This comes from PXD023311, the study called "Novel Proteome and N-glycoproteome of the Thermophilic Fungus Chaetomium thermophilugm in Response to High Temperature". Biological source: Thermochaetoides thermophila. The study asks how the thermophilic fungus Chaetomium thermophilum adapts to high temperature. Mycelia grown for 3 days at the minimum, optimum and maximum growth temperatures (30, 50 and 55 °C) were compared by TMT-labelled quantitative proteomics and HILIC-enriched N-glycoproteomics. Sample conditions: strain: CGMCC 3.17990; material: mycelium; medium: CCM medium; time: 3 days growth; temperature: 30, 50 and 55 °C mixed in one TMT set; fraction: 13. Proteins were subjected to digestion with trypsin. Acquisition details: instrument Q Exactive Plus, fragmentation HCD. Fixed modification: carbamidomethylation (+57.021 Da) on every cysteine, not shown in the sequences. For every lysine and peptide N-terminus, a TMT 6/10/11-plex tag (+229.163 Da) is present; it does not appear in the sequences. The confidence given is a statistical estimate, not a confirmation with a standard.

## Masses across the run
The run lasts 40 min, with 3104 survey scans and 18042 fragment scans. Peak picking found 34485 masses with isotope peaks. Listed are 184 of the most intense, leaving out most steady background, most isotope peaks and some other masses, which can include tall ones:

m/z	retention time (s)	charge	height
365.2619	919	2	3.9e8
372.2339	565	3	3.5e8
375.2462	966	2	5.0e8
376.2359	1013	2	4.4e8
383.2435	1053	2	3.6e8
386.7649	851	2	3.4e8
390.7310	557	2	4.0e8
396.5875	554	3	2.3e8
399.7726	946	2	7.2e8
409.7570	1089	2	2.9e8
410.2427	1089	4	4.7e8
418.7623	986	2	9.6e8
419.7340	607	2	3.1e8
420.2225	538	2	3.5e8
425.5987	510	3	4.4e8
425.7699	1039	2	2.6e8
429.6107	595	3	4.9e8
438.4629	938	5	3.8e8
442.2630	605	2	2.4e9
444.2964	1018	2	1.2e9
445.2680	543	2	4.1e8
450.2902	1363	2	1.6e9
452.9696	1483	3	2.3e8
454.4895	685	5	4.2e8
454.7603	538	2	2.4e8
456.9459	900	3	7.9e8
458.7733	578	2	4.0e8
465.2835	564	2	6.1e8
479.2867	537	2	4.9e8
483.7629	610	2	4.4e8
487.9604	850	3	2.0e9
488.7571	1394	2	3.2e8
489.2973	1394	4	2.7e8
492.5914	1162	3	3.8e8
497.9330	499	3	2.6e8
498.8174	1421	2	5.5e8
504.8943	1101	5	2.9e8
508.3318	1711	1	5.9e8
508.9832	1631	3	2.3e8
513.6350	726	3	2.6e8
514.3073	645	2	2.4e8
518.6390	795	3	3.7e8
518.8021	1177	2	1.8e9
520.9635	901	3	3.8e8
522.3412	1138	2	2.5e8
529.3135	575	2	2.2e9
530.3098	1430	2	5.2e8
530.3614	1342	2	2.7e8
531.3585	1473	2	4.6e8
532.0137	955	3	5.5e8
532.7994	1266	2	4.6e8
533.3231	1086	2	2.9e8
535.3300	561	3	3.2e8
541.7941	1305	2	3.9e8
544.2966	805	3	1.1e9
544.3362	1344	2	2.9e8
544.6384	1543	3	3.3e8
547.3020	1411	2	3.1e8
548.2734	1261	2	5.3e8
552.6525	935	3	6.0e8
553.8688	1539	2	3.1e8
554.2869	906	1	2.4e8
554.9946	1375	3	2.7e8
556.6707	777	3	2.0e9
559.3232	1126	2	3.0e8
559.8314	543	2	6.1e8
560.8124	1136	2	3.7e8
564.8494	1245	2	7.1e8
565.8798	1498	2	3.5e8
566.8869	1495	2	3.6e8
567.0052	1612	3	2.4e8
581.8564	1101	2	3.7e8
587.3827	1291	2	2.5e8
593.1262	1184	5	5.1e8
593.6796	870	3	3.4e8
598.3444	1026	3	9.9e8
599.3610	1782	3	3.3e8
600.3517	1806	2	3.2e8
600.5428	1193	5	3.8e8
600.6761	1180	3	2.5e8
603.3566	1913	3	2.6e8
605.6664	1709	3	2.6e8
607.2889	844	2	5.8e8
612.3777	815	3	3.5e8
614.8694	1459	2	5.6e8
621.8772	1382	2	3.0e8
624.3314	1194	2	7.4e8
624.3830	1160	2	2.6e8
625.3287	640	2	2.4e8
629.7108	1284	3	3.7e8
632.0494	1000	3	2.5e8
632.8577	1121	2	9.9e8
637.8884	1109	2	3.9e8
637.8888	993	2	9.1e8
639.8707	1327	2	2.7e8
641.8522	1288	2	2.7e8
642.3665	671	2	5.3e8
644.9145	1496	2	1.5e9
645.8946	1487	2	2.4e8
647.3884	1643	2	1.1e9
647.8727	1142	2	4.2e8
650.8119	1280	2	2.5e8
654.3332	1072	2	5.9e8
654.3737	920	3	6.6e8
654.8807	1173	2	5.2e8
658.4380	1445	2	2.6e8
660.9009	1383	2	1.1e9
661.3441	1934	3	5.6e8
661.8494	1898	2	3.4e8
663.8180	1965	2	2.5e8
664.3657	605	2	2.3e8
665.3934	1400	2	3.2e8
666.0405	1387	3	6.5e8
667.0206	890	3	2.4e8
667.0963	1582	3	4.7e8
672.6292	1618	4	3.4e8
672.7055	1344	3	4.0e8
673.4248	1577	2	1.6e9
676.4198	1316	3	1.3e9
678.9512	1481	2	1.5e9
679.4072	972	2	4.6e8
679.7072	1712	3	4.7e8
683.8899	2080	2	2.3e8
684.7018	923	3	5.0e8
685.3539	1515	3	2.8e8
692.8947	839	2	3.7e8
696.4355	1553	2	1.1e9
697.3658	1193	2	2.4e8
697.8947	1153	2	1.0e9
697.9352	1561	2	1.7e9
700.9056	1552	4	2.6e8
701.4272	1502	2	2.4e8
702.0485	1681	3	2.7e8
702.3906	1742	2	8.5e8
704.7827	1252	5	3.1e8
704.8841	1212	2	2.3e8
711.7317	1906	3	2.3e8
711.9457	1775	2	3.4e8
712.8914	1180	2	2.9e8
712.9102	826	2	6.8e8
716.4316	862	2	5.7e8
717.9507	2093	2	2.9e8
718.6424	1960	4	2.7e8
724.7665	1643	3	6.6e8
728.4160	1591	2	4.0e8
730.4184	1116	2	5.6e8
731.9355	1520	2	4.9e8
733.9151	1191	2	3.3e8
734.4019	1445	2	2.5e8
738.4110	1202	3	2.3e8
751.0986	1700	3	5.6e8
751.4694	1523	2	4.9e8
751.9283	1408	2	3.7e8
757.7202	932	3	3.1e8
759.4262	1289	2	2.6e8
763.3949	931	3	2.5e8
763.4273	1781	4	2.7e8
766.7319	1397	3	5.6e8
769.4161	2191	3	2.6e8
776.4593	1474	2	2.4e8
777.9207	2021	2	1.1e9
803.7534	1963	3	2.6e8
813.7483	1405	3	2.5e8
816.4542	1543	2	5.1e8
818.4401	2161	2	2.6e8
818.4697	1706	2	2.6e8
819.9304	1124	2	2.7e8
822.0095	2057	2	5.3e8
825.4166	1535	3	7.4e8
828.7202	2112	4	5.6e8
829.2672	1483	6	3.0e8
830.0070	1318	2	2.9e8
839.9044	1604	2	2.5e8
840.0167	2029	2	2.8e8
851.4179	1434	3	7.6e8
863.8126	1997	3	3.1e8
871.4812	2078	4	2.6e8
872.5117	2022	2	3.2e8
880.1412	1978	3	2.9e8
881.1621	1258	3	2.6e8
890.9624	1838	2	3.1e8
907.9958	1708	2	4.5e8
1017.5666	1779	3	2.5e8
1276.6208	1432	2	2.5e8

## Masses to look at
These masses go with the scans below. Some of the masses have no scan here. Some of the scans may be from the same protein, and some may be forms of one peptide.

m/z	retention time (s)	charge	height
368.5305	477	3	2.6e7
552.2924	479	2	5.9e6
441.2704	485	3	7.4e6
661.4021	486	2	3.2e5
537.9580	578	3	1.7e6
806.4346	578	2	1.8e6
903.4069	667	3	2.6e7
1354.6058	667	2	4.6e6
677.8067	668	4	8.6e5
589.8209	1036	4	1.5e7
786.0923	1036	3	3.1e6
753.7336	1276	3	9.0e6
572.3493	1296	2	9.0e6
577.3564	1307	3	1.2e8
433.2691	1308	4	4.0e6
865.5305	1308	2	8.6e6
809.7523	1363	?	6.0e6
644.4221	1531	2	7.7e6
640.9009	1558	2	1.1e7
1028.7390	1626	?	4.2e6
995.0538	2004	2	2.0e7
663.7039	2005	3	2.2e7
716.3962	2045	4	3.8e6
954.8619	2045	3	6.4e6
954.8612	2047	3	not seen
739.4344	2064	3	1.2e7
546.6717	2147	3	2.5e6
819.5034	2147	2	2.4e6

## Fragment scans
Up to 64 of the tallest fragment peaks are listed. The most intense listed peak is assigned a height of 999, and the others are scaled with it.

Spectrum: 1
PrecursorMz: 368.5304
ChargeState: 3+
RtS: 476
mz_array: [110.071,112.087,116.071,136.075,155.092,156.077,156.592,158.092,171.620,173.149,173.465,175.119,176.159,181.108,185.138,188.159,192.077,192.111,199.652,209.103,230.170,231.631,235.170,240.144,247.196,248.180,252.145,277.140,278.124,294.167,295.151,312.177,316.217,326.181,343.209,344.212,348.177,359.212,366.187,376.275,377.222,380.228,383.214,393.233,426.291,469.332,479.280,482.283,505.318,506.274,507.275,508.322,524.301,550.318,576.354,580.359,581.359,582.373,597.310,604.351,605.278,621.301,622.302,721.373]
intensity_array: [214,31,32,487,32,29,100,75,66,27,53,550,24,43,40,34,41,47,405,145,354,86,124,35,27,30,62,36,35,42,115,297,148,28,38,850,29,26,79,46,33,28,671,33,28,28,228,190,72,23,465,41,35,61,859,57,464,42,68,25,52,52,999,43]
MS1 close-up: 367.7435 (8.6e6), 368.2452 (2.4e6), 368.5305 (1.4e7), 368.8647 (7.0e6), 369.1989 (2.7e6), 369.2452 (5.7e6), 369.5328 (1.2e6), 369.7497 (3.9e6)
Rank 1: NYDVAHR, 99%
Source protein: Protein transport protein SEC31 (CTHT_0002660, G0RZE3, Chaetomium thermophilum)
Peak identities: y1 175.12 | y2 312.18 | y2²⁺ 156.59 | y3 383.21 | y3²⁺ 192.11 | y4 482.28 | y5 597.31 | b1 344.21 | b2 507.28 | b3 622.30 | b4 721.37 | y1-NH3 158.09 | y2-H2O 294.17 | y2-NH3 295.15 | y3-NH3 366.19 | b3-NH3 605.28 | a1 316.22 | a2 479.28 | int AH-CO 181.11 | int AH 209.10 | imm. H 110.07 | imm. R-NH3 112.09 | imm. Y 136.08 | intact tag 230.17

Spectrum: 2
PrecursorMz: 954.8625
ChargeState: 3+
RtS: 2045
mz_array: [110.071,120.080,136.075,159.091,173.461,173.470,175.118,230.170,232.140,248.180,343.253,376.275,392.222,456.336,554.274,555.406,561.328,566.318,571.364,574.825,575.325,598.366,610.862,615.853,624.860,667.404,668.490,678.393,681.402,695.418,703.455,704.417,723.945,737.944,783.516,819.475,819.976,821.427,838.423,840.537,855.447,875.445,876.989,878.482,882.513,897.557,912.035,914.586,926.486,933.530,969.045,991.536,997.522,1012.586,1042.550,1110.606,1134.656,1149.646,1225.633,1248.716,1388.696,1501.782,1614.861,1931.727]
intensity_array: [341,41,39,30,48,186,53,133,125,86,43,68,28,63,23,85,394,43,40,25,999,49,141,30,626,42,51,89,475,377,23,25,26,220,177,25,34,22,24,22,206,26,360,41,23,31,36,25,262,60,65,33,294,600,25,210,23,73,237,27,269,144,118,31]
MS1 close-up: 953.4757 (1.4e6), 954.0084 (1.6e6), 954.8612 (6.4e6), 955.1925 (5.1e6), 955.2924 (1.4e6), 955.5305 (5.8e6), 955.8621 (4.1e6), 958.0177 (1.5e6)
Rank 1: LLVLDGGDHVLLYDLAACPPGLVGR, 99%
Source protein: Lethal giant larvae (Lgl)-like C-terminal domain-containing protein (CTHT_0016850, G0S2D5, Chaetomium thermophilum)
Peak identities: y1 175.12 | y2 232.14 | y6 598.37 | y7 695.42 | y8 855.45 | y9 926.49 | y10 997.52 | y11 1110.61 | y12 1225.63 | y13 1388.70 | y14 1501.78 | y15 1614.86 | b1 343.25 | b2 456.34 | b3 555.41 | b4 668.49 | b5 783.52 | b6 840.54 | b7 897.56 | b8 1012.59 | b9 1149.65 | b9²⁺ 575.33 | b10 1248.72 | b10²⁺ 624.86 | b11²⁺ 681.40 | b12²⁺ 737.94 | b13²⁺ 819.48 | b14²⁺ 876.99 | b15²⁺ 933.53 | b16²⁺ 969.05 | y7-NH3 678.39 | y8-NH3 838.42 | b9-H2O²⁺ 566.32 | b10-H2O²⁺ 615.85 | imm. H 110.07 | imm. Y 136.08 | intact tag 230.17 | b13²⁺+i 819.98

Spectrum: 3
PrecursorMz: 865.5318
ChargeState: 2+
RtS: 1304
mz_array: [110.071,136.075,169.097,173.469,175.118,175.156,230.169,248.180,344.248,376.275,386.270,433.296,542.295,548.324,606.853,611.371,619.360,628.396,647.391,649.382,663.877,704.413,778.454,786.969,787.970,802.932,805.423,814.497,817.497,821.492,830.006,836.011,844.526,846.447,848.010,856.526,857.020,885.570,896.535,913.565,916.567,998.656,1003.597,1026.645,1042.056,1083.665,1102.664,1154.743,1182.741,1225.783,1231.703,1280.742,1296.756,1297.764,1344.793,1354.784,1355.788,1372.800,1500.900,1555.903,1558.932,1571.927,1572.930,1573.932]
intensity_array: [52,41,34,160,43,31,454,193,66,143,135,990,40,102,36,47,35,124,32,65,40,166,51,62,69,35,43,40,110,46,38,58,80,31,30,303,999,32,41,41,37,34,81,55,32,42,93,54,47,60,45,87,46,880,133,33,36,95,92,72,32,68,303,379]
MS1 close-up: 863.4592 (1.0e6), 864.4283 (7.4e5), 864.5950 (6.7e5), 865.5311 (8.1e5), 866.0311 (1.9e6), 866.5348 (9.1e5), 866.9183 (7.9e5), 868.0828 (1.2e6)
Rank 1: RIEVSVLGVDGK, 99%
Source protein: Hydrolase-like protein (CTHT_0049390, G0SB94, Chaetomium thermophilum)
Peak identities: y1 376.28 | y2 433.30 | y3 548.32 | y4 647.39 | y5 704.41 | y6 817.50 | y7 916.57 | y8 1003.60 | y9 1102.66 | y10 1231.70 | y11 1344.79 | b1 386.27 | b3 628.40 | b5 814.50 | b6 913.57 | b7 1026.65 | b8 1083.67 | b9 1182.74 | b10 1297.76 | b10²⁺ 649.38 | b11 1354.78 | b3-NH3 611.37 | b6-NH3 896.54 | b10-NH3 1280.74 | a6 885.57 | a7 998.66 | a9 1154.74 | parent-H2O²⁺ 856.53 | parent-NH3²⁺ 857.02 | intact tag 230.17 | b11+i 1355.79

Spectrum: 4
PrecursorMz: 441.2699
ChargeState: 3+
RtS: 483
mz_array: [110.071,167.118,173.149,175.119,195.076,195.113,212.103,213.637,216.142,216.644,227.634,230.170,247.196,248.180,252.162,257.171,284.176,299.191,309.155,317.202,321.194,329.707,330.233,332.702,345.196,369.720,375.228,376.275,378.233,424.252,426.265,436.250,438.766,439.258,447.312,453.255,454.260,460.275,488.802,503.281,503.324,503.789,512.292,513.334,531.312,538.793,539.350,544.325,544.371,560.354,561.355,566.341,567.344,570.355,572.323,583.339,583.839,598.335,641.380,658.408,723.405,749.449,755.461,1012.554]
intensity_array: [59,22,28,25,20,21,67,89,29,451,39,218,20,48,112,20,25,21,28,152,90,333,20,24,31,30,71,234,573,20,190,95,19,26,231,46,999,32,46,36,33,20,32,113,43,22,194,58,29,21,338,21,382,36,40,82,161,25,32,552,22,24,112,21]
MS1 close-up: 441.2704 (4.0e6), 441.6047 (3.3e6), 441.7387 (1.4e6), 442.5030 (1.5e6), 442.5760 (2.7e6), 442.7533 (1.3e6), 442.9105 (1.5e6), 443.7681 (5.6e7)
Rank 1: SHIPPNAK, 99%
Source protein: Protein transport protein SEC31 (CTHT_0002660, G0RZE3, Chaetomium thermophilum)
Peak identities: y1 376.28 | y2 447.31 | y3 561.36 | y4 658.41 | y4²⁺ 329.71 | y5 755.46 | y5²⁺ 378.23 | b1 317.20 | b2 454.26 | b2²⁺ 227.63 | b3 567.34 | b3²⁺ 284.18 | b4²⁺ 332.70 | y3-NH3 544.33 | y4-NH3 641.38 | y4-NH3²⁺ 321.19 | y5-NH3²⁺ 369.72 | b2-H2O 436.25 | a2 426.27 | a3 539.35 | int PP-CO 167.12 | int PP 195.11 | int PN 212.10 | int PPN 309.16 | imm. H 110.07 | intact tag 230.17

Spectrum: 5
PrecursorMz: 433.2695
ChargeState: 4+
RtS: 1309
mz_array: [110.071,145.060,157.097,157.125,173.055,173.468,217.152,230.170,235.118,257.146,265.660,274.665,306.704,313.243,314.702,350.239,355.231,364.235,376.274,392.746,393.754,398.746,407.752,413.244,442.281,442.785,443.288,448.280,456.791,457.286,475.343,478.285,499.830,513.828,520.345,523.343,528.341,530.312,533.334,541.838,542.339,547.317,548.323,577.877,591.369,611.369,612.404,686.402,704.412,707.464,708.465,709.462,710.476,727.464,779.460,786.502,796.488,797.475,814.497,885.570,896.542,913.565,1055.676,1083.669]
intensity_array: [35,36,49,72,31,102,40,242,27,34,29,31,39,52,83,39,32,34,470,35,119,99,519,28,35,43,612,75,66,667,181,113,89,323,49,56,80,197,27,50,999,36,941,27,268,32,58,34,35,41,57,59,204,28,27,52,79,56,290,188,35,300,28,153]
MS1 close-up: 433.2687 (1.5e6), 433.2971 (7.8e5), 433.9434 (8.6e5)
Same neutral mass as scan 3, at another charge and at about the same time. The peaks in common include that scan's b5, b6, b8, y1, y3 and y5.
Rank 1: RIEVSVLGVDGK, 99%
Source protein: Hydrolase-like protein (CTHT_0049390, G0SB94, Chaetomium thermophilum)
Peak identities: y1 376.27 | y2²⁺ 217.15 | y3 548.32 | y3²⁺ 274.67 | y5 704.41 | b3²⁺ 314.70 | b4 727.46 | b4²⁺ 364.24 | b5 814.50 | b5²⁺ 407.75 | b6 913.57 | b6²⁺ 457.29 | b7²⁺ 513.83 | b8 1083.67 | b8²⁺ 542.34 | y3-H2O 530.31 | y3-H2O²⁺ 265.66 | y5-H2O 686.40 | b3-NH3 611.37 | b4-H2O²⁺ 355.23 | b5-H2O 796.49 | b5-NH3 797.48 | b5-H2O²⁺ 398.75 | b6-NH3 896.54 | b6-H2O²⁺ 448.28 | b8-H2O²⁺ 533.33 | a5 786.50 | a6 885.57 | a8 1055.68 | int DG-CO 145.06 | int GV 157.10 | int DG 173.06 | intact tag 230.17

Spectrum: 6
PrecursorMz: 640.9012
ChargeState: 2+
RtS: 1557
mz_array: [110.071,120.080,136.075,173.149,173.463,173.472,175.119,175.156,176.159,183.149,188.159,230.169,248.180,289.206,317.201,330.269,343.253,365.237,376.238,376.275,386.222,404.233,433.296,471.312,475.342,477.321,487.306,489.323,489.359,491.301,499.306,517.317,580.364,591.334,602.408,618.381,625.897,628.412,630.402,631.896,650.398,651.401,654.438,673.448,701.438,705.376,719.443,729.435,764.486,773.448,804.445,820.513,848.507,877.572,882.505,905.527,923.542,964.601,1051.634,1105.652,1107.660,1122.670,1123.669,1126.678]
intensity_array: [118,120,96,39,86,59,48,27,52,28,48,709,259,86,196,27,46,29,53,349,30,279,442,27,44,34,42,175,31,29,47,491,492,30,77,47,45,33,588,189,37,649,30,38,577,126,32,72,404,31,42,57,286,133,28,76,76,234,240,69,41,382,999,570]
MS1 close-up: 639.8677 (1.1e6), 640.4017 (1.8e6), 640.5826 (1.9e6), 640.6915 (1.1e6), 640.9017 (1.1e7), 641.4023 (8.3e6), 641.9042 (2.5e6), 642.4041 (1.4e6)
Rank 1: SSLLAFGK, 99%
Source protein: Lethal giant larvae (Lgl)-like C-terminal domain-containing protein (CTHT_0016850, G0S2D5, Chaetomium thermophilum)
Peak identities: y1 376.28 | y2 433.30 | y3 580.36 | y4 651.40 | y5 764.49 | y6 877.57 | y7 964.60 | b1 317.20 | b2 404.23 | b3 517.32 | b4 630.40 | b5 701.44 | b6 848.51 | b7 905.53 | b2-H2O 386.22 | b3-H2O 499.31 | a1 289.21 | a2 376.24 | a3 489.32 | a4 602.41 | a5 673.45 | a6 820.51 | parent-H2O²⁺ 631.90 | imm. F 120.08 | intact tag 230.17

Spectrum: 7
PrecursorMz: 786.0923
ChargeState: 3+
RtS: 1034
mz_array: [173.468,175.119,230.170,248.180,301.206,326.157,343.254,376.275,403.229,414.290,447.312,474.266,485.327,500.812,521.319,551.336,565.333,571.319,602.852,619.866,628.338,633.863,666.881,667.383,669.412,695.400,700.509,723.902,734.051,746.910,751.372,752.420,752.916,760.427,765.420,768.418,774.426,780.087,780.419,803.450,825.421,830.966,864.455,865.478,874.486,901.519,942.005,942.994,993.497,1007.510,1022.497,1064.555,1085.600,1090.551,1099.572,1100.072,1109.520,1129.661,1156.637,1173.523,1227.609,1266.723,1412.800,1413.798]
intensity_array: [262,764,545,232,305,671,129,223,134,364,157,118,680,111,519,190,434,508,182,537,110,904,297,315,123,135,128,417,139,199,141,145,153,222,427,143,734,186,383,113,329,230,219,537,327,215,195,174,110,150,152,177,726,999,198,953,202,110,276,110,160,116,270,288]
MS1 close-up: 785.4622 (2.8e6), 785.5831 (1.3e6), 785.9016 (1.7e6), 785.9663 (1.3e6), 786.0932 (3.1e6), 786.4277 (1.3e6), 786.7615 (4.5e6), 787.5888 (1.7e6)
Rank 1: LEGKNEHPELYNIADR, 99%
Source protein: Hydrolase-like protein (CTHT_0049390, G0SB94, Chaetomium thermophilum)
Peak identities: y1 175.12 | y4 474.27 | y6 751.37 | y7 864.46 | y8 993.50 | y9 1090.55 | y10 1227.61 | y14²⁺ 942.99 | y15²⁺ 1007.51 | b1 343.25 | b5²⁺ 500.81 | b6 1129.66 | b6²⁺ 565.33 | b7 1266.72 | b7²⁺ 633.86 | b9²⁺ 746.91 | b10²⁺ 803.45 | b12²⁺ 942.01 | parent-H2O³⁺ 780.09 | parent-NH3³⁺ 780.42 | intact tag 230.17
Probably mixed in: AIAPSPEEVAK, charge 2, m/z 785.47; its peaks: y1 376.28 | b2 414.29 | y2 447.31 | b3 485.33 | b5 669.41 | y6 901.52 | y8 1085.60 | y9 1156.64

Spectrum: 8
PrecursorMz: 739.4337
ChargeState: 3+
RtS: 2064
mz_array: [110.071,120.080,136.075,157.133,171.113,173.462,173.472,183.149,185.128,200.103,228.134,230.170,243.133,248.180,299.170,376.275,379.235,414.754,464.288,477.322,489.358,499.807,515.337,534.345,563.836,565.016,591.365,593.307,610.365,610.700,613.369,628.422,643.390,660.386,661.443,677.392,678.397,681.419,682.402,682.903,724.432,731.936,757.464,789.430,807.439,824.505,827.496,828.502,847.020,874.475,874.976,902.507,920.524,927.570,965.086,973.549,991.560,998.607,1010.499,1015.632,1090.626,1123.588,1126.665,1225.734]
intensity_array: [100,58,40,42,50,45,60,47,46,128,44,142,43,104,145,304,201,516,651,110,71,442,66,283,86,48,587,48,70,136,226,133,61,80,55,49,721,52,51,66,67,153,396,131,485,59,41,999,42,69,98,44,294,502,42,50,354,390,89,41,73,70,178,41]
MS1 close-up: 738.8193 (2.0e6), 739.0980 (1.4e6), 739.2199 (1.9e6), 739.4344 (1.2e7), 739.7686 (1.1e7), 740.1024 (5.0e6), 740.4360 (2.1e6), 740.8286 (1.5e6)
Rank 1: AITIEAVAQVALESGGTK, 99%
Source protein: Hydrolase-like protein (CTHT_0049390, G0SB94, Chaetomium thermophilum)
Peak identities: y1 376.28 | y2 477.32 | y3 534.35 | y4 591.37 | y5 678.40 | y6 807.44 | y7 920.52 | y8 991.56 | y9 1090.63 | b3 515.34 | b4 628.42 | b5 757.46 | b6 828.50 | b7 927.57 | b8 998.61 | b9 1126.67 | b10 1225.73 | y5-H2O 660.39 | y6-H2O 789.43 | y7-H2O 902.51 | y8-H2O 973.55 | int AL-CO 157.13 | int AV 171.11 | int AL 185.13 | int AQ 200.10 | int QV 228.13 | int IE 243.13 | int VAQ 299.17 | intact tag 230.17

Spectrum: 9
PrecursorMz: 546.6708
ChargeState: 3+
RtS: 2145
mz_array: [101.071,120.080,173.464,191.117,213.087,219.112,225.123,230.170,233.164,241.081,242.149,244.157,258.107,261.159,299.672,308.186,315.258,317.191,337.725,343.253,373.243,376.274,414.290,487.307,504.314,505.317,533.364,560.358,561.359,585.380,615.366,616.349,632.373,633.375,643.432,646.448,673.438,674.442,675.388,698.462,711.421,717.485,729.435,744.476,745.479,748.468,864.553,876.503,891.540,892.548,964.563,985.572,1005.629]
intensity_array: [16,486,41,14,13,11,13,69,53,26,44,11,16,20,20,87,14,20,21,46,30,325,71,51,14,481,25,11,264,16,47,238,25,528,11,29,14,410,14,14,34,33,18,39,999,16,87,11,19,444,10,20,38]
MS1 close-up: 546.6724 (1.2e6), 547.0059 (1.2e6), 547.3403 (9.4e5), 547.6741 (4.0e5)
Rank 1: IAFLAFLQEK, 99%
Source protein: WW domain-containing protein (CTHT_0021190, G0S8B9, Chaetomium thermophilum)
Peak identities: y1 376.27 | y2 505.32 | y3 633.38 | y3²⁺ 317.19 | y6 964.56 | b1 343.25 | b2 414.29 | b3 561.36 | b4 674.44 | b5 745.48 | b6 892.55 | b7 1005.63 | y2-H2O 487.31 | y2-H2O²⁺ 244.16 | y3-H2O 615.37 | y3-NH3 616.35 | y3-H2O²⁺ 308.19 | y4-NH3 729.44 | y5-NH3 876.50 | a1 315.26 | a3 533.36 | a4 646.45 | a5 717.49 | a6 864.55 | int AF-CO 191.12 | int AF 219.11 | int FL-CO 233.16 | int LQ 242.15 | int QE 258.11 | int FL 261.16 | imm. Q 101.07 | imm. F 120.08 | intact tag 230.17

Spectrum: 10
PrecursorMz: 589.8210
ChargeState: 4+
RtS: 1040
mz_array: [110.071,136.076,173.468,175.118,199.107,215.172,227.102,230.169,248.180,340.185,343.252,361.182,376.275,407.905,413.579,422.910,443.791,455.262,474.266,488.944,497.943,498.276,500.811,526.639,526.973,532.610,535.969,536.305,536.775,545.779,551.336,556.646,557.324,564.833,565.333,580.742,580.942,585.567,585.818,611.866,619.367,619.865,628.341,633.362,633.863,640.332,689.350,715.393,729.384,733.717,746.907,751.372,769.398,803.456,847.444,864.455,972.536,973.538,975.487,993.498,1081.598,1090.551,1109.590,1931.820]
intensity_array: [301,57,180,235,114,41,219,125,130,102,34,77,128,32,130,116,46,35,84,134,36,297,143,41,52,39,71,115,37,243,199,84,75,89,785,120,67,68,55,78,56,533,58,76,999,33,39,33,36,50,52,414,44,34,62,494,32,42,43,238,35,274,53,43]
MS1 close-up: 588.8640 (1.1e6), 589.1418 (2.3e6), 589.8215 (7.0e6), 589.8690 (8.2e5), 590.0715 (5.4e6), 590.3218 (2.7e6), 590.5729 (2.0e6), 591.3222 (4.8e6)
The same neutral mass as scan 7, at another charge and at about the same time. Shared peaks include scan 7's b9²⁺, b10²⁺, y1, y4, y6, y7, y8 and y9.
Rank 1: LEGKNEHPELYNIADR, 99%
Source protein: Hydrolase-like protein (CTHT_0049390, G0SB94, Chaetomium thermophilum)
Peak identities: y1 175.12 | y3 361.18 | y4 474.27 | y6 751.37 | y7 864.46 | y8 993.50 | y9 1090.55 | y9²⁺ 545.78 | b1 343.25 | b4²⁺ 443.79 | b5²⁺ 500.81 | b6²⁺ 565.33 | b7²⁺ 633.86 | b7³⁺ 422.91 | b8³⁺ 455.26 | b9²⁺ 746.91 | b9³⁺ 498.28 | b10²⁺ 803.46 | b10³⁺ 535.97 | b12³⁺ 628.34 | y8-H2O 975.49 | y9-H2O²⁺ 536.78 | parent-NH3⁴⁺ 585.57 | int PE-CO 199.11 | int PE 227.10 | int PEL 340.19 | imm. H 110.07 | imm. Y 136.08 | intact tag 230.17 | b10³⁺+i 536.31 | parent-NH3⁴⁺+i 585.82

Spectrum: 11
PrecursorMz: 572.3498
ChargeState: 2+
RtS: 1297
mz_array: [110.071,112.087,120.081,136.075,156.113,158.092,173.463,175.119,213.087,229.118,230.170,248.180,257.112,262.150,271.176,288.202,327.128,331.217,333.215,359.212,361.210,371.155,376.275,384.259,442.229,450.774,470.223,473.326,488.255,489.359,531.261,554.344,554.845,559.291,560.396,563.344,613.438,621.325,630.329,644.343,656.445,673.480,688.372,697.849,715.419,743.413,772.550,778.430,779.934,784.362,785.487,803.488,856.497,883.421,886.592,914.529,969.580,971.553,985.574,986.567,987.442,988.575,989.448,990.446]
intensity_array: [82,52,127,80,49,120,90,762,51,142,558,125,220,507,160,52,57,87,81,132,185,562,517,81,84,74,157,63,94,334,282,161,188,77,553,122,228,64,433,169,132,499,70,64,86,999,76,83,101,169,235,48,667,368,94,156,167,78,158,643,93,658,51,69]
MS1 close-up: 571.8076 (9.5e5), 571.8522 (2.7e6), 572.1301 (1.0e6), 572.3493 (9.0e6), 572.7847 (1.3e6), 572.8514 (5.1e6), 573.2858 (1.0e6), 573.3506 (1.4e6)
Rank 1: EEAAILLR, 90%; EGDIVILR, 5%
More than one sequence is compatible with the scan.
Source protein: RBR-type E3 ubiquitin transferase (CTHT_0017500, G0S2K0, Chaetomium thermophilum)
Peak identities (first sequence): y1 175.12 | y2 288.20 | y6 656.45 | y7 785.49 | b1 359.21 | b2 488.26 | b3 559.29 | b4 630.33 | b5 743.41 | b6 856.50 | b7 969.58 | y1-NH3 158.09 | y2-NH3 271.18 | y3-NH3 384.26 | a1 331.22 | a5 715.42 | parent-H2O²⁺ 563.34 | imm. R-NH3 112.09 | intact tag 230.17

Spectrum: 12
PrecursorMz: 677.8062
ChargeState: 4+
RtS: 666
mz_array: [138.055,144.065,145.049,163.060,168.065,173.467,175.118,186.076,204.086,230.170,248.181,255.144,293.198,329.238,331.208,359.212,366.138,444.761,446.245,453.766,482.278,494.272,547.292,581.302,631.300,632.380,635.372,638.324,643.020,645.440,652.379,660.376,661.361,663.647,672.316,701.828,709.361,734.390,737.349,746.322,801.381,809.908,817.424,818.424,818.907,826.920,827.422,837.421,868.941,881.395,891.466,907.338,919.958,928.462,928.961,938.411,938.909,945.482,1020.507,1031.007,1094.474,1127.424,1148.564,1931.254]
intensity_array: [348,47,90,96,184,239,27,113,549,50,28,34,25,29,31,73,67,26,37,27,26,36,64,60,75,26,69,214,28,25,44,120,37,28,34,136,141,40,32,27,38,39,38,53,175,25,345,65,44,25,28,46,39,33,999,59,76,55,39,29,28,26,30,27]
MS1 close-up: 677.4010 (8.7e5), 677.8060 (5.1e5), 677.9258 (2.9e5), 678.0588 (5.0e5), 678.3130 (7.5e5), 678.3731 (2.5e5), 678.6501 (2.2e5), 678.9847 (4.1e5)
Rank 1: VAN(+1054.37)SSEQAGSYVGR, 90%
Source protein: Hydrolase-like protein (CTHT_0049390, G0SB94, Chaetomium thermophilum)
Peak identities: y1 175.12 | y3 331.21 | y4 494.27 | y5 581.30 | y6 638.32 | y7 709.36 | y8 837.42 | b1 329.24 | b6 817.42 | b7 945.48 | b7-NH3 928.46 | ox HexNAc fragment 138.06 | ox HexNAc fragment 144.07 | ox HexNAc-2H2O 168.07 | ox HexNAc-H2O 186.08 | ox HexNAc 204.09 | ox HexHexNAc 366.14 | Y0²⁺ 827.42 | Y1²⁺ 928.96 | intact tag 230.17

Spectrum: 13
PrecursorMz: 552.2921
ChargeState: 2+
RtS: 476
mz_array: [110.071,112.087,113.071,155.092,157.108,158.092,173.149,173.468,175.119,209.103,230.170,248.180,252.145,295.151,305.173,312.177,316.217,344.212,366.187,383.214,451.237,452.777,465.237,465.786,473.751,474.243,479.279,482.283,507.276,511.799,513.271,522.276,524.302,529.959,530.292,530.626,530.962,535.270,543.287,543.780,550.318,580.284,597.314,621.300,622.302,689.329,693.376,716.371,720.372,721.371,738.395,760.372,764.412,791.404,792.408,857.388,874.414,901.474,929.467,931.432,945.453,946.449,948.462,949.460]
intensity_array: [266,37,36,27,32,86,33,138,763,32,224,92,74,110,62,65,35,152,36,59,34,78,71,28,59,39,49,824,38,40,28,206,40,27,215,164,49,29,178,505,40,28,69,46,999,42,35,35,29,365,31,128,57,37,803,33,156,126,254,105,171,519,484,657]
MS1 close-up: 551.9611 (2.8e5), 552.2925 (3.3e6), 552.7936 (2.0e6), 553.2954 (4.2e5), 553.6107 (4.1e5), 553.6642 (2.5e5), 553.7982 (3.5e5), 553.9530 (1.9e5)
Same neutral mass as scan 1, at another charge and at about the same time. Recurring here: that scan's b2, b3, b4, y1, y2, y3, y4 and y5.
Rank 1: NYDVAHR, 99%
Source protein: Protein transport protein SEC31 (CTHT_0002660, G0RZE3, Chaetomium thermophilum)
Peak identities: y1 175.12 | y2 312.18 | y3 383.21 | y4 482.28 | y5 597.31 | y6 760.37 | b1 344.21 | b2 507.28 | b3 622.30 | b4 721.37 | b5 792.41 | b6 929.47 | b6²⁺ 465.24 | y1-H2O 157.11 | y1-NH3 158.09 | y2-NH3 295.15 | y3-NH3 366.19 | y5-NH3 580.28 | a1 316.22 | a2 479.28 | a4 693.38 | a5 764.41 | a6 901.47 | parent-H2O²⁺ 543.29 | parent-NH3²⁺ 543.78 | int AH 209.10 | imm. H 110.07 | imm. R-NH3 112.09 | intact tag 230.17

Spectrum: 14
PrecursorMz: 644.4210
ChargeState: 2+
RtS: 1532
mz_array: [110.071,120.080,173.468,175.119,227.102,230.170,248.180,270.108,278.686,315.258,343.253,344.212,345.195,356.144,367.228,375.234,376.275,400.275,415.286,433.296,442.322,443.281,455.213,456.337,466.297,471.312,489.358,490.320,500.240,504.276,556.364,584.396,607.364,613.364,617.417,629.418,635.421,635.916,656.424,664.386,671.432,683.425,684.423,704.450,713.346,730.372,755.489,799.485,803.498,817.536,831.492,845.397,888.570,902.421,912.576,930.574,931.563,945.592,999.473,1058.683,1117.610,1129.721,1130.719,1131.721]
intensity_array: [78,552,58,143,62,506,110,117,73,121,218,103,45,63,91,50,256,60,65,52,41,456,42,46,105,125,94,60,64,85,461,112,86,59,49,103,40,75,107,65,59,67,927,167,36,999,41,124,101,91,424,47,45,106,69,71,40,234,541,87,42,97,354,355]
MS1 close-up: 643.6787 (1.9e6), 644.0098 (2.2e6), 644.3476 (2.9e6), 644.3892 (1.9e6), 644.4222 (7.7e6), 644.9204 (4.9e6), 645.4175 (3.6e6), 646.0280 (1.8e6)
Rank 1: LGALSQLK, 99%
Source protein: Uncharacterized protein (CTHT_0000170, G0RXS0, Chaetomium thermophilum)
Peak identities: y1 376.28 | y2 489.36 | y3 617.42 | y4 704.45 | y5 817.54 | y6 888.57 | y7 945.59 | b1 343.25 | b2 400.28 | b3 471.31 | b4 584.40 | b5 671.43 | b6 799.49 | b7 912.58 | y4-NH3²⁺ 344.21 | a1 315.26 | parent-H2O²⁺ 635.42 | parent-NH3²⁺ 635.92 | intact tag 230.17
Probably mixed in: NVIQFVPGDPEEVTR, charge 3, m/z 643.68; its peaks: y1 175.12 | y3 375.23 | b2 443.28 | y4 504.28 | b3 556.36 | b4 684.42 | y6 730.37 | b5 831.49 | y7 845.40 | y8 902.42 | y9 999.47

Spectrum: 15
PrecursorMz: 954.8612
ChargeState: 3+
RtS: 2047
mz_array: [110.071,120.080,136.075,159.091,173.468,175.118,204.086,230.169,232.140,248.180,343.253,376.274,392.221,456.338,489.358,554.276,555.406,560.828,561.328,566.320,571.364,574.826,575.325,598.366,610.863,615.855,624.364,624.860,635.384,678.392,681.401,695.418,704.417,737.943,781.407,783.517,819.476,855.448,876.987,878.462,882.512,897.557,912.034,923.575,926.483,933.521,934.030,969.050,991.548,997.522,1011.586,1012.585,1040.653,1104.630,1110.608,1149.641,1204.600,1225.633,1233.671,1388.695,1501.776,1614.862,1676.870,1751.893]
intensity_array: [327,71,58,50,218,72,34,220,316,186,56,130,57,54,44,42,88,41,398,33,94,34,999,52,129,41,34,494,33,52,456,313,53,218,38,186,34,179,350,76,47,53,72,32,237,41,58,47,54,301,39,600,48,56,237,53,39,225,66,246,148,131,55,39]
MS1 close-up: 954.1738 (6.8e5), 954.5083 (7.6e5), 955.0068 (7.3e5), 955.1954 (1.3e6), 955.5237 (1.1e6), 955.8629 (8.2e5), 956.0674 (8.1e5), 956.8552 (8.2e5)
The same precursor as scan 2 and at about the same time. Shared peaks include scan 2's y8, y9, y10, y11, y12, y13, y14 and y15.
Rank 1: LLVLDGGDHVLLYDLAACPPGLVGR, 99%
Source protein: Lethal giant larvae (Lgl)-like C-terminal domain-containing protein (CTHT_0016850, G0S2D5, Chaetomium thermophilum)
Peak identities: y1 175.12 | y2 232.14 | y6 598.37 | y7 695.42 | y8 855.45 | y9 926.48 | y10 997.52 | y11 1110.61 | y12 1225.63 | y13 1388.70 | y14 1501.78 | y15 1614.86 | b1 343.25 | b2 456.34 | b3 555.41 | b5 783.52 | b7 897.56 | b8 1012.59 | b9 1149.64 | b9²⁺ 575.33 | b10²⁺ 624.86 | b11²⁺ 681.40 | b12²⁺ 737.94 | b13²⁺ 819.48 | b14²⁺ 876.99 | b15²⁺ 933.52 | b16²⁺ 969.05 | y7-NH3 678.39 | b9-H2O²⁺ 566.32 | b10-H2O²⁺ 615.86 | imm. H 110.07 | imm. Y 136.08 | intact tag 230.17 | b15²⁺+i 934.03

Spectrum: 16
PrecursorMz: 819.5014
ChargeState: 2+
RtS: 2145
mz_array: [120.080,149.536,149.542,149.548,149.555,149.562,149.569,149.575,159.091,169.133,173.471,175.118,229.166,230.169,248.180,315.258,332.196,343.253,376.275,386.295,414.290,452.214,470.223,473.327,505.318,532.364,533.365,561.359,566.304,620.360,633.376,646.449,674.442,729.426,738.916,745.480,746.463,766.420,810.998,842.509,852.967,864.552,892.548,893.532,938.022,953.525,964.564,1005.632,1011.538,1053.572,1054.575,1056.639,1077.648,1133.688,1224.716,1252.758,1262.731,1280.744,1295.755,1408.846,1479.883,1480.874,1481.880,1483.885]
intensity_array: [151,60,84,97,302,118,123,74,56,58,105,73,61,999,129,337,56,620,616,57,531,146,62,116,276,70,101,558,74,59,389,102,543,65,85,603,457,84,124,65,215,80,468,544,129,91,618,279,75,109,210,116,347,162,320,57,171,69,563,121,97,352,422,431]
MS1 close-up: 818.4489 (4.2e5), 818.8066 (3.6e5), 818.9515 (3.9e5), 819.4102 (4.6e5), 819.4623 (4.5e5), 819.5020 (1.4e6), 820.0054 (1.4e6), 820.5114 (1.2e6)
The same neutral mass as scan 9, at another charge and at about the same time. Shared peaks include that scan's b4, b5, b6, b7, y1, y2, y3 and y6.
Rank 1: IAFLAFLQEK, 99%
Source protein: WW domain-containing protein (CTHT_0021190, G0S8B9, Chaetomium thermophilum)
Peak identities: y1 376.28 | y2 505.32 | y3 633.38 | y4 746.46 | y5 893.53 | y6 964.56 | y7 1077.65 | y8 1224.72 | y9 1295.76 | b1 343.25 | b2 414.29 | b3 561.36 | b4 674.44 | b5 745.48 | b6 892.55 | b7 1005.63 | b8 1133.69 | b9 1262.73 | y4-NH3 729.43 | a1 315.26 | a2 386.30 | a3 533.37 | a4 646.45 | a6 864.55 | int AFL 332.20 | imm. F 120.08 | intact tag 230.17

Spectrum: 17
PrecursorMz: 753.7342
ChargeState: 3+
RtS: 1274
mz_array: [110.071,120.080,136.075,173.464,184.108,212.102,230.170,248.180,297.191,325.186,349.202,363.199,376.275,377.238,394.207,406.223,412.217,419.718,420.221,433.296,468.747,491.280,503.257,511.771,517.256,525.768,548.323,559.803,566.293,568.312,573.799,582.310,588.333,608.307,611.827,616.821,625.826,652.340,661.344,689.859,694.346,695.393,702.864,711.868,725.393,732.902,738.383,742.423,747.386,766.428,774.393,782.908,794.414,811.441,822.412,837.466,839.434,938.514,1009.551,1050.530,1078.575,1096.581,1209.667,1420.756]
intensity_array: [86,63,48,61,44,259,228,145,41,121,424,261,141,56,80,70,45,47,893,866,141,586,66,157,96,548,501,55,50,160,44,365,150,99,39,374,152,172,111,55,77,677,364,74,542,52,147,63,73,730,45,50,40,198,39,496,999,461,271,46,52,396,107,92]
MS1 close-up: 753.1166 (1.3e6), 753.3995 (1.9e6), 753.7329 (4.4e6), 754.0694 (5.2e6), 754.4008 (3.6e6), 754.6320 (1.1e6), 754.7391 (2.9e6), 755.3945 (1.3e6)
Rank 1: FNPHNPNLSATAAFDGK, 99%
Source protein: Protein transport protein SEC31 (CTHT_0002660, G0RZE3, Chaetomium thermophilum)
Peak identities: y1 376.28 | y2 433.30 | y3 548.32 | y4 695.39 | y5 766.43 | y6 837.47 | y7 938.51 | y8 1009.55 | y9 1096.58 | y10 1209.67 | y12 1420.76 | b1 377.24 | b2 491.28 | b3 588.33 | b4 725.39 | b4²⁺ 363.20 | b5 839.43 | b5²⁺ 420.22 | b6²⁺ 468.75 | b7 1050.53 | b7²⁺ 525.77 | b8²⁺ 582.31 | b9²⁺ 625.83 | b10²⁺ 661.34 | b11²⁺ 711.87 | b12²⁺ 747.39 | b13²⁺ 782.91 | y9-H2O 1078.58 | b5-NH3 822.41 | b7-NH3²⁺ 517.26 | b8-NH3²⁺ 573.80 | b9-H2O²⁺ 616.82 | b10-H2O²⁺ 652.34 | b11-H2O²⁺ 702.86 | b12-H2O²⁺ 738.38 | b13-NH3²⁺ 774.39 | a5 811.44 | int NP-CO 184.11 | int NP 212.10 | int PNL 325.19 | int PNLS 412.22 | imm. H 110.07 | imm. F 120.08 | intact tag 230.17

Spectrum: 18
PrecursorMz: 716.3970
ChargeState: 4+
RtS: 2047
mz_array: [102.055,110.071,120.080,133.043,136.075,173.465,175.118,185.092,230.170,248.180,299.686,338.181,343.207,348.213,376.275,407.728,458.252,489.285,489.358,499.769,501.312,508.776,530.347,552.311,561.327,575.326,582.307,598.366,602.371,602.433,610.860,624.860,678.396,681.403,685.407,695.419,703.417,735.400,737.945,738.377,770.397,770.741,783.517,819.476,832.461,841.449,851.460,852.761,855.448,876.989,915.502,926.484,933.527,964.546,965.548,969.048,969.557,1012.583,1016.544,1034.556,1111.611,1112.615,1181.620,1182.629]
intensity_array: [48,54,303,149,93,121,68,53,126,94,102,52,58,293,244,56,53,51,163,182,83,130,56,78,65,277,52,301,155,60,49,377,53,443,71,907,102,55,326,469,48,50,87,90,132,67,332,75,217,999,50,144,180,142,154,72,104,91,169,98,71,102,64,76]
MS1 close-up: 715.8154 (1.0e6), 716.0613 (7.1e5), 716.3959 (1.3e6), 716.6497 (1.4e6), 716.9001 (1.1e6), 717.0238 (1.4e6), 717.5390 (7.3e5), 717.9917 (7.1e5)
The same neutral mass as scan 15, at another charge and at about the same time. The peaks in common include that scan's b14²⁺, b15²⁺, b16²⁺, y1, y6, y7, y8 and y9.
Rank 1: LLVLDGGDHVLLYDLAACPPGLVGR, 99%
Source protein: Lethal giant larvae (Lgl)-like C-terminal domain-containing protein (CTHT_0016850, G0S2D5, Chaetomium thermophilum)
Peak identities: y1 175.12 | y5 501.31 | y6 598.37 | y6²⁺ 299.69 | y7 695.42 | y7²⁺ 348.21 | y8 855.45 | y9 926.48 | b5 783.52 | b8 1012.58 | b9²⁺ 575.33 | b10²⁺ 624.86 | b11²⁺ 681.40 | b12²⁺ 737.95 | b13²⁺ 819.48 | b14²⁺ 876.99 | b15²⁺ 933.53 | b16²⁺ 969.05 | y7-NH3 678.40 | imm. H 110.07 | imm. C(cam) 133.04 | imm. Y 136.08 | intact tag 230.17 | b16²⁺+i 969.56

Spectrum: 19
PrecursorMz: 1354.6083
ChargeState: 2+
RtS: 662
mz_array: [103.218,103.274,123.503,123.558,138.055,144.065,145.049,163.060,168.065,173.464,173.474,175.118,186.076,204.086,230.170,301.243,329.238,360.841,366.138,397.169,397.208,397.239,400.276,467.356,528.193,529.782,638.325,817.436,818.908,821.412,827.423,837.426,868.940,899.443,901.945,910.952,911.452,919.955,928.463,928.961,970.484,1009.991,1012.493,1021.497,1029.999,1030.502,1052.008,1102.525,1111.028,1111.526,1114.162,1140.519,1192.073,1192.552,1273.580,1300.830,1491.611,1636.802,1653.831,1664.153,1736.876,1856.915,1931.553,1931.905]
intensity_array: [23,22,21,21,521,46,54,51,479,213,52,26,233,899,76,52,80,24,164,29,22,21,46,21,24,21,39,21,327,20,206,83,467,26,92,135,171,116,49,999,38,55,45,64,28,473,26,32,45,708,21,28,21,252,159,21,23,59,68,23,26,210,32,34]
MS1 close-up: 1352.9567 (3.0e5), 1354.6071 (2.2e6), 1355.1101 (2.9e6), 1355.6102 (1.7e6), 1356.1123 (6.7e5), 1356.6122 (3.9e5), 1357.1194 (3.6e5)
Rank 1: VAN(+1054.37)SSEQAGSYVGR, 90%
Source protein: Hydrolase-like protein (CTHT_0049390, G0SB94, Chaetomium thermophilum)
Peak identities: y1 175.12 | y6 638.33 | y8 837.43 | y11 1140.52 | b1 329.24 | b2 400.28 | b6 817.44 | b7-NH3 928.46 | a1 301.24 | ox HexNAc fragment 138.06 | ox HexNAc fragment 144.07 | ox HexNAc-2H2O 168.07 | ox HexNAc-H2O 186.08 | ox HexNAc 204.09 | ox HexHexNAc 366.14 | ox Hex2HexNAc 528.19 | Y0²⁺ 827.42 | Y1²⁺ 928.96 | Y2²⁺ 1030.50 | Y3²⁺ 1111.53 | Y4²⁺ 1192.55 | Y5²⁺ 1273.58 | Y0 1653.83 | Y1 1856.92 | intact tag 230.17

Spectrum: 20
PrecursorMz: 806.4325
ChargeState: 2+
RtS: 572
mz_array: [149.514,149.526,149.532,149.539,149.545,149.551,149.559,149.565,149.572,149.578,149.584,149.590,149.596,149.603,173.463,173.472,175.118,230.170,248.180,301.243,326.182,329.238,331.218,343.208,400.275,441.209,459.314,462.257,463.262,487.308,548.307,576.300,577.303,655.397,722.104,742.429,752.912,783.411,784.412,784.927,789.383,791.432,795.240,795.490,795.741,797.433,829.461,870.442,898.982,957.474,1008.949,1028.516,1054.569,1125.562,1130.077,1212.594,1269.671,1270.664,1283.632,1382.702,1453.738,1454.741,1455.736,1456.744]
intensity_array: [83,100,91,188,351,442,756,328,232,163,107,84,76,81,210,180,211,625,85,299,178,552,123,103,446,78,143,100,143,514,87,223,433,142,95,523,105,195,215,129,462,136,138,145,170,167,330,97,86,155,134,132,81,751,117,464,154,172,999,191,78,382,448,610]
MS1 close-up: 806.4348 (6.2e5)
Rank 1: VASPASSPQTNPAR, 99%
Source protein: Autophagy-related protein 13 (CTHT_0042310, G0SAH5, Chaetomium thermophilum)
Peak identities: y1 175.12 | y3 343.21 | y7 783.41 | y8 870.44 | y9 957.47 | y10 1028.52 | y11 1125.56 | y12 1212.59 | y13 1283.63 | b1 329.24 | b2 400.28 | b3 487.31 | b5 655.40 | b6 742.43 | b7 829.46 | b9 1054.57 | b11 1269.67 | y3-NH3 326.18 | a1 301.24 | a3 459.31 | parent-H2O²⁺ 797.43 | int PQTN 441.21 | intact tag 230.17 | b11+i 1270.66

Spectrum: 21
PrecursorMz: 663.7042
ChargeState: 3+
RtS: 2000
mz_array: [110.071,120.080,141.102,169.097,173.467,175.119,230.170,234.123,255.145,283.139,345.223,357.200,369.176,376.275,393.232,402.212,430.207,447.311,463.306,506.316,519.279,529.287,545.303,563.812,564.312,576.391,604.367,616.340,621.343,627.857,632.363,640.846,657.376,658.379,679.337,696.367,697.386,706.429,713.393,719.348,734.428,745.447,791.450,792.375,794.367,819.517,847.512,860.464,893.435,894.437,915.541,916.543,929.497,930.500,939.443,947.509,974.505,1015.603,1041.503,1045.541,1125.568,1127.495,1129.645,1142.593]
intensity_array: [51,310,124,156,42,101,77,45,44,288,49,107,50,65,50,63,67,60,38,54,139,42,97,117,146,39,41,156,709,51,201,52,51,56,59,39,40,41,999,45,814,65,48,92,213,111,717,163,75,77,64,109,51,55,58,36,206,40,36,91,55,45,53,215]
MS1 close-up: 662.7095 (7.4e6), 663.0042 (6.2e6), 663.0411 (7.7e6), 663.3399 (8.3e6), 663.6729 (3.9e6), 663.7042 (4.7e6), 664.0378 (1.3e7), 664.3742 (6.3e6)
Rank 1: YLDLLPANFPAAEVAR, 99%
Source protein: Protein transport protein SEC31 (CTHT_0002660, G0RZE3, Chaetomium thermophilum)
Peak identities: y1 175.12 | y3 345.22 | y5 545.30 | y6 616.34 | y7 713.39 | y7²⁺ 357.20 | y8 860.46 | y9 974.51 | y10 1045.54 | y11 1142.59 | b1 393.23 | b2 506.32 | b3 621.34 | b4 734.43 | b5 847.51 | b7 1015.60 | b8 1129.65 | y7-NH3 696.37 | y11-NH3 1125.57 | a4 706.43 | a5 819.52 | int PA-CO 141.10 | int PA 169.10 | int PAN 283.14 | int PAAE 369.18 | int PANF 430.21 | imm. F 120.08 | intact tag 230.17

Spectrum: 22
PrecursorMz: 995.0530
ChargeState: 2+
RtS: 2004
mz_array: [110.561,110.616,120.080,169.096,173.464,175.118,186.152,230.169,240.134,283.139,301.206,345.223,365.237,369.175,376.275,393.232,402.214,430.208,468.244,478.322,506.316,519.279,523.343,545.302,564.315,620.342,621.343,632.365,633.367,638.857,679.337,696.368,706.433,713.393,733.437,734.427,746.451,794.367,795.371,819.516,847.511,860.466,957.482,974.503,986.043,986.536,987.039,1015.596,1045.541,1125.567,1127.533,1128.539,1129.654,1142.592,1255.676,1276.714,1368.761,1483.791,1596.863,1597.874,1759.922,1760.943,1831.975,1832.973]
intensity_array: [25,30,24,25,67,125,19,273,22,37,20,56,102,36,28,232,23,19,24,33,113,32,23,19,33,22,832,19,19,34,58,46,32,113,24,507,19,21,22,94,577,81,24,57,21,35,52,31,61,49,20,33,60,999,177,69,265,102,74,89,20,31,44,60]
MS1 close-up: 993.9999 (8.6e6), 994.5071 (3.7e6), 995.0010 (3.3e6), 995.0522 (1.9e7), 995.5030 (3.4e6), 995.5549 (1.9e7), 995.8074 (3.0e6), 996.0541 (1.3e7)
Same neutral mass as scan 21, at another charge and at about the same time. The peaks in common include scan 21's y1, y3, y5, y7, y8, y9, y10 and y11.
Rank 1: YLDLLPANFPAAEVAR, 99%
Source protein: Protein transport protein SEC31 (CTHT_0002660, G0RZE3, Chaetomium thermophilum)
Peak identities: y1 175.12 | y3 345.22 | y5 545.30 | y7 713.39 | y8 860.47 | y9 974.50 | y10 1045.54 | y11 1142.59 | y12 1255.68 | y13 1368.76 | y14 1483.79 | y15 1596.86 | b1 393.23 | b2 506.32 | b3 621.34 | b4 734.43 | b5 847.51 | b7 1015.60 | b9 1276.71 | y7-NH3 696.37 | y9-NH3 957.48 | y11-NH3 1125.57 | a1 365.24 | a2 478.32 | a4 706.43 | a5 819.52 | parent-H2O²⁺ 986.04 | parent-NH3²⁺ 986.54 | int PA 169.10 | int PAA 240.13 | int PAN 283.14 | int PAAE 369.18 | int PANF 430.21 | int PAAEV 468.24 | imm. F 120.08 | intact tag 230.17 | parent-NH3²⁺+i 987.04 | y15+i 1597.87

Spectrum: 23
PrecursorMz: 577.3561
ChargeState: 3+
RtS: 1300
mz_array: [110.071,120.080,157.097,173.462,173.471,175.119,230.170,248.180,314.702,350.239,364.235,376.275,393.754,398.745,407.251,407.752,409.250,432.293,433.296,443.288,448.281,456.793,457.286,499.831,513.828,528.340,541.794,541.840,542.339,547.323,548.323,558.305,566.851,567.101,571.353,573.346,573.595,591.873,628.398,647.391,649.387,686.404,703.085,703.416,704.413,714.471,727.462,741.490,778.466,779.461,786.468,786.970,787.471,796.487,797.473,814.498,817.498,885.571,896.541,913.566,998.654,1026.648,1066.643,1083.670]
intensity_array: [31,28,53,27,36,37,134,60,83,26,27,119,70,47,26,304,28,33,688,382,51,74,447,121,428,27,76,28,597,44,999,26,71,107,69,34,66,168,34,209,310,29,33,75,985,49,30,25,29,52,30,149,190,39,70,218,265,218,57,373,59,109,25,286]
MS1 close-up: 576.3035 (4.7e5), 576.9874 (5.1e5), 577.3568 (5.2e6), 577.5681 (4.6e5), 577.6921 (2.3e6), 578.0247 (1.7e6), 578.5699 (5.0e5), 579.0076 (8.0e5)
Same neutral mass as scan 5, in a different charge state and at about the same time. The peaks in common include scan 5's b6, b6²⁺, b7²⁺, b8, b8²⁺, y1, y3 and y5.
Rank 1: RIEVSVLGVDGK, 99%
Source protein: Hydrolase-like protein (CTHT_0049390, G0SB94, Chaetomium thermophilum)
Peak identities: y1 376.28 | y2 433.30 | y3 548.32 | y4 647.39 | y5 704.41 | y6 817.50 | y6²⁺ 409.25 | b3 628.40 | b3²⁺ 314.70 | b4 727.46 | b4²⁺ 364.24 | b5 814.50 | b5²⁺ 407.75 | b6 913.57 | b6²⁺ 457.29 | b7 1026.65 | b7²⁺ 513.83 | b8 1083.67 | b8²⁺ 542.34 | b9²⁺ 591.87 | b10²⁺ 649.39 | y5-H2O 686.40 | b5-H2O 796.49 | b5-NH3 797.47 | b5-H2O²⁺ 398.75 | b6-NH3 896.54 | b6-H2O²⁺ 448.28 | b8-NH3 1066.64 | a6 885.57 | a7 998.65 | parent-H2O³⁺ 571.35 | int GV 157.10 | intact tag 230.17

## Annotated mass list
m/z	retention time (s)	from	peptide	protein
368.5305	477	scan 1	NYDVAHR	Protein transport protein SEC31 (G0RZE3)
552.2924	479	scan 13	NYDVAHR	Protein transport protein SEC31 (G0RZE3)
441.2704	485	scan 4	SHIPPNAK	Protein transport protein SEC31 (G0RZE3)
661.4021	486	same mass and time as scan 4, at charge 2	SHIPPNAK	Protein transport protein SEC31 (G0RZE3)
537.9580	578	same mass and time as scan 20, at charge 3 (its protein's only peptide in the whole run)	VASPASSPQTNPAR	Autophagy-related protein 13 (G0SAH5) (rests on one peptide)
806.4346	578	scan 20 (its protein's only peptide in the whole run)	VASPASSPQTNPAR	Autophagy-related protein 13 (G0SAH5) (rests on one peptide)
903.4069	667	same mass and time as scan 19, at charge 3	VAN(+1054.37)SSEQAGSYVGR	Hydrolase-like protein (G0SB94)
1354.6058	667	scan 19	VAN(+1054.37)SSEQAGSYVGR	Hydrolase-like protein (G0SB94)
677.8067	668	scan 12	VAN(+1054.37)SSEQAGSYVGR	Hydrolase-like protein (G0SB94)
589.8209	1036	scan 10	LEGKNEHPELYNIADR	Hydrolase-like protein (G0SB94)
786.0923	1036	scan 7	LEGKNEHPELYNIADR	Hydrolase-like protein (G0SB94)
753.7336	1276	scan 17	FNPHNPNLSATAAFDGK	Protein transport protein SEC31 (G0RZE3)
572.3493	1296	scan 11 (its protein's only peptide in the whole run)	EEAAILLR	RBR-type E3 ubiquitin transferase (G0S2K0) (rests on one peptide)
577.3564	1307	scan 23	RIEVSVLGVDGK	Hydrolase-like protein (G0SB94)
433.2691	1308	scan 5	RIEVSVLGVDGK	Hydrolase-like protein (G0SB94)
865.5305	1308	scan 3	RIEVSVLGVDGK	Hydrolase-like protein (G0SB94)
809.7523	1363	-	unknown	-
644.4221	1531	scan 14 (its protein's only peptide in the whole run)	LGALSQLK	Uncharacterized protein (G0RXS0) (rests on one peptide)
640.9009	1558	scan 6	SSLLAFGK	Lethal giant larvae (Lgl)-like C-terminal domain-containing protein (G0S2D5)
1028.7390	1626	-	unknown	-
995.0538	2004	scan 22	YLDLLPANFPAAEVAR	Protein transport protein SEC31 (G0RZE3)
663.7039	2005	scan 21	YLDLLPANFPAAEVAR	Protein transport protein SEC31 (G0RZE3)
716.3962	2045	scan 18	LLVLDGGDHVLLYDLAACPPGLVGR	Lethal giant larvae (Lgl)-like C-terminal domain-containing protein (G0S2D5)
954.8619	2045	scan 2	LLVLDGGDHVLLYDLAACPPGLVGR	Lethal giant larvae (Lgl)-like C-terminal domain-containing protein (G0S2D5)
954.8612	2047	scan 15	LLVLDGGDHVLLYDLAACPPGLVGR	Lethal giant larvae (Lgl)-like C-terminal domain-containing protein (G0S2D5)
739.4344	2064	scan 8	AITIEAVAQVALESGGTK	Hydrolase-like protein (G0SB94)
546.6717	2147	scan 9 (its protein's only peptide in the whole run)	IAFLAFLQEK	WW domain-containing protein (G0S8B9) (rests on one peptide)
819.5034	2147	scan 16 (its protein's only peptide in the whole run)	IAFLAFLQEK	WW domain-containing protein (G0S8B9) (rests on one peptide)

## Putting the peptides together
- Scans 1, 4, 13, 17, 21 and 22: 4 peptides of Protein transport protein SEC31 (CTHT_0002660, G0RZE3, Chaetomium thermophilum). These scans cover residues 305-321, 765-780, 1128-1135 and 1198-1204 of its 1235 residues.
- Scans 2, 6, 15 and 18: 2 peptides of Lethal giant larvae (Lgl)-like C-terminal domain-containing protein (CTHT_0016850, G0S2D5, Chaetomium thermophilum). These scans cover residues 124-148 and 685-692 of its 1065 residues.
- Scans 3, 5, 7, 8, 10, 12, 19 and 23: 4 peptides of Hydrolase-like protein (CTHT_0049390, G0SB94, Chaetomium thermophilum). These scans cover residues 141-154, 245-262, 384-399 and 707-718 of its 897 residues.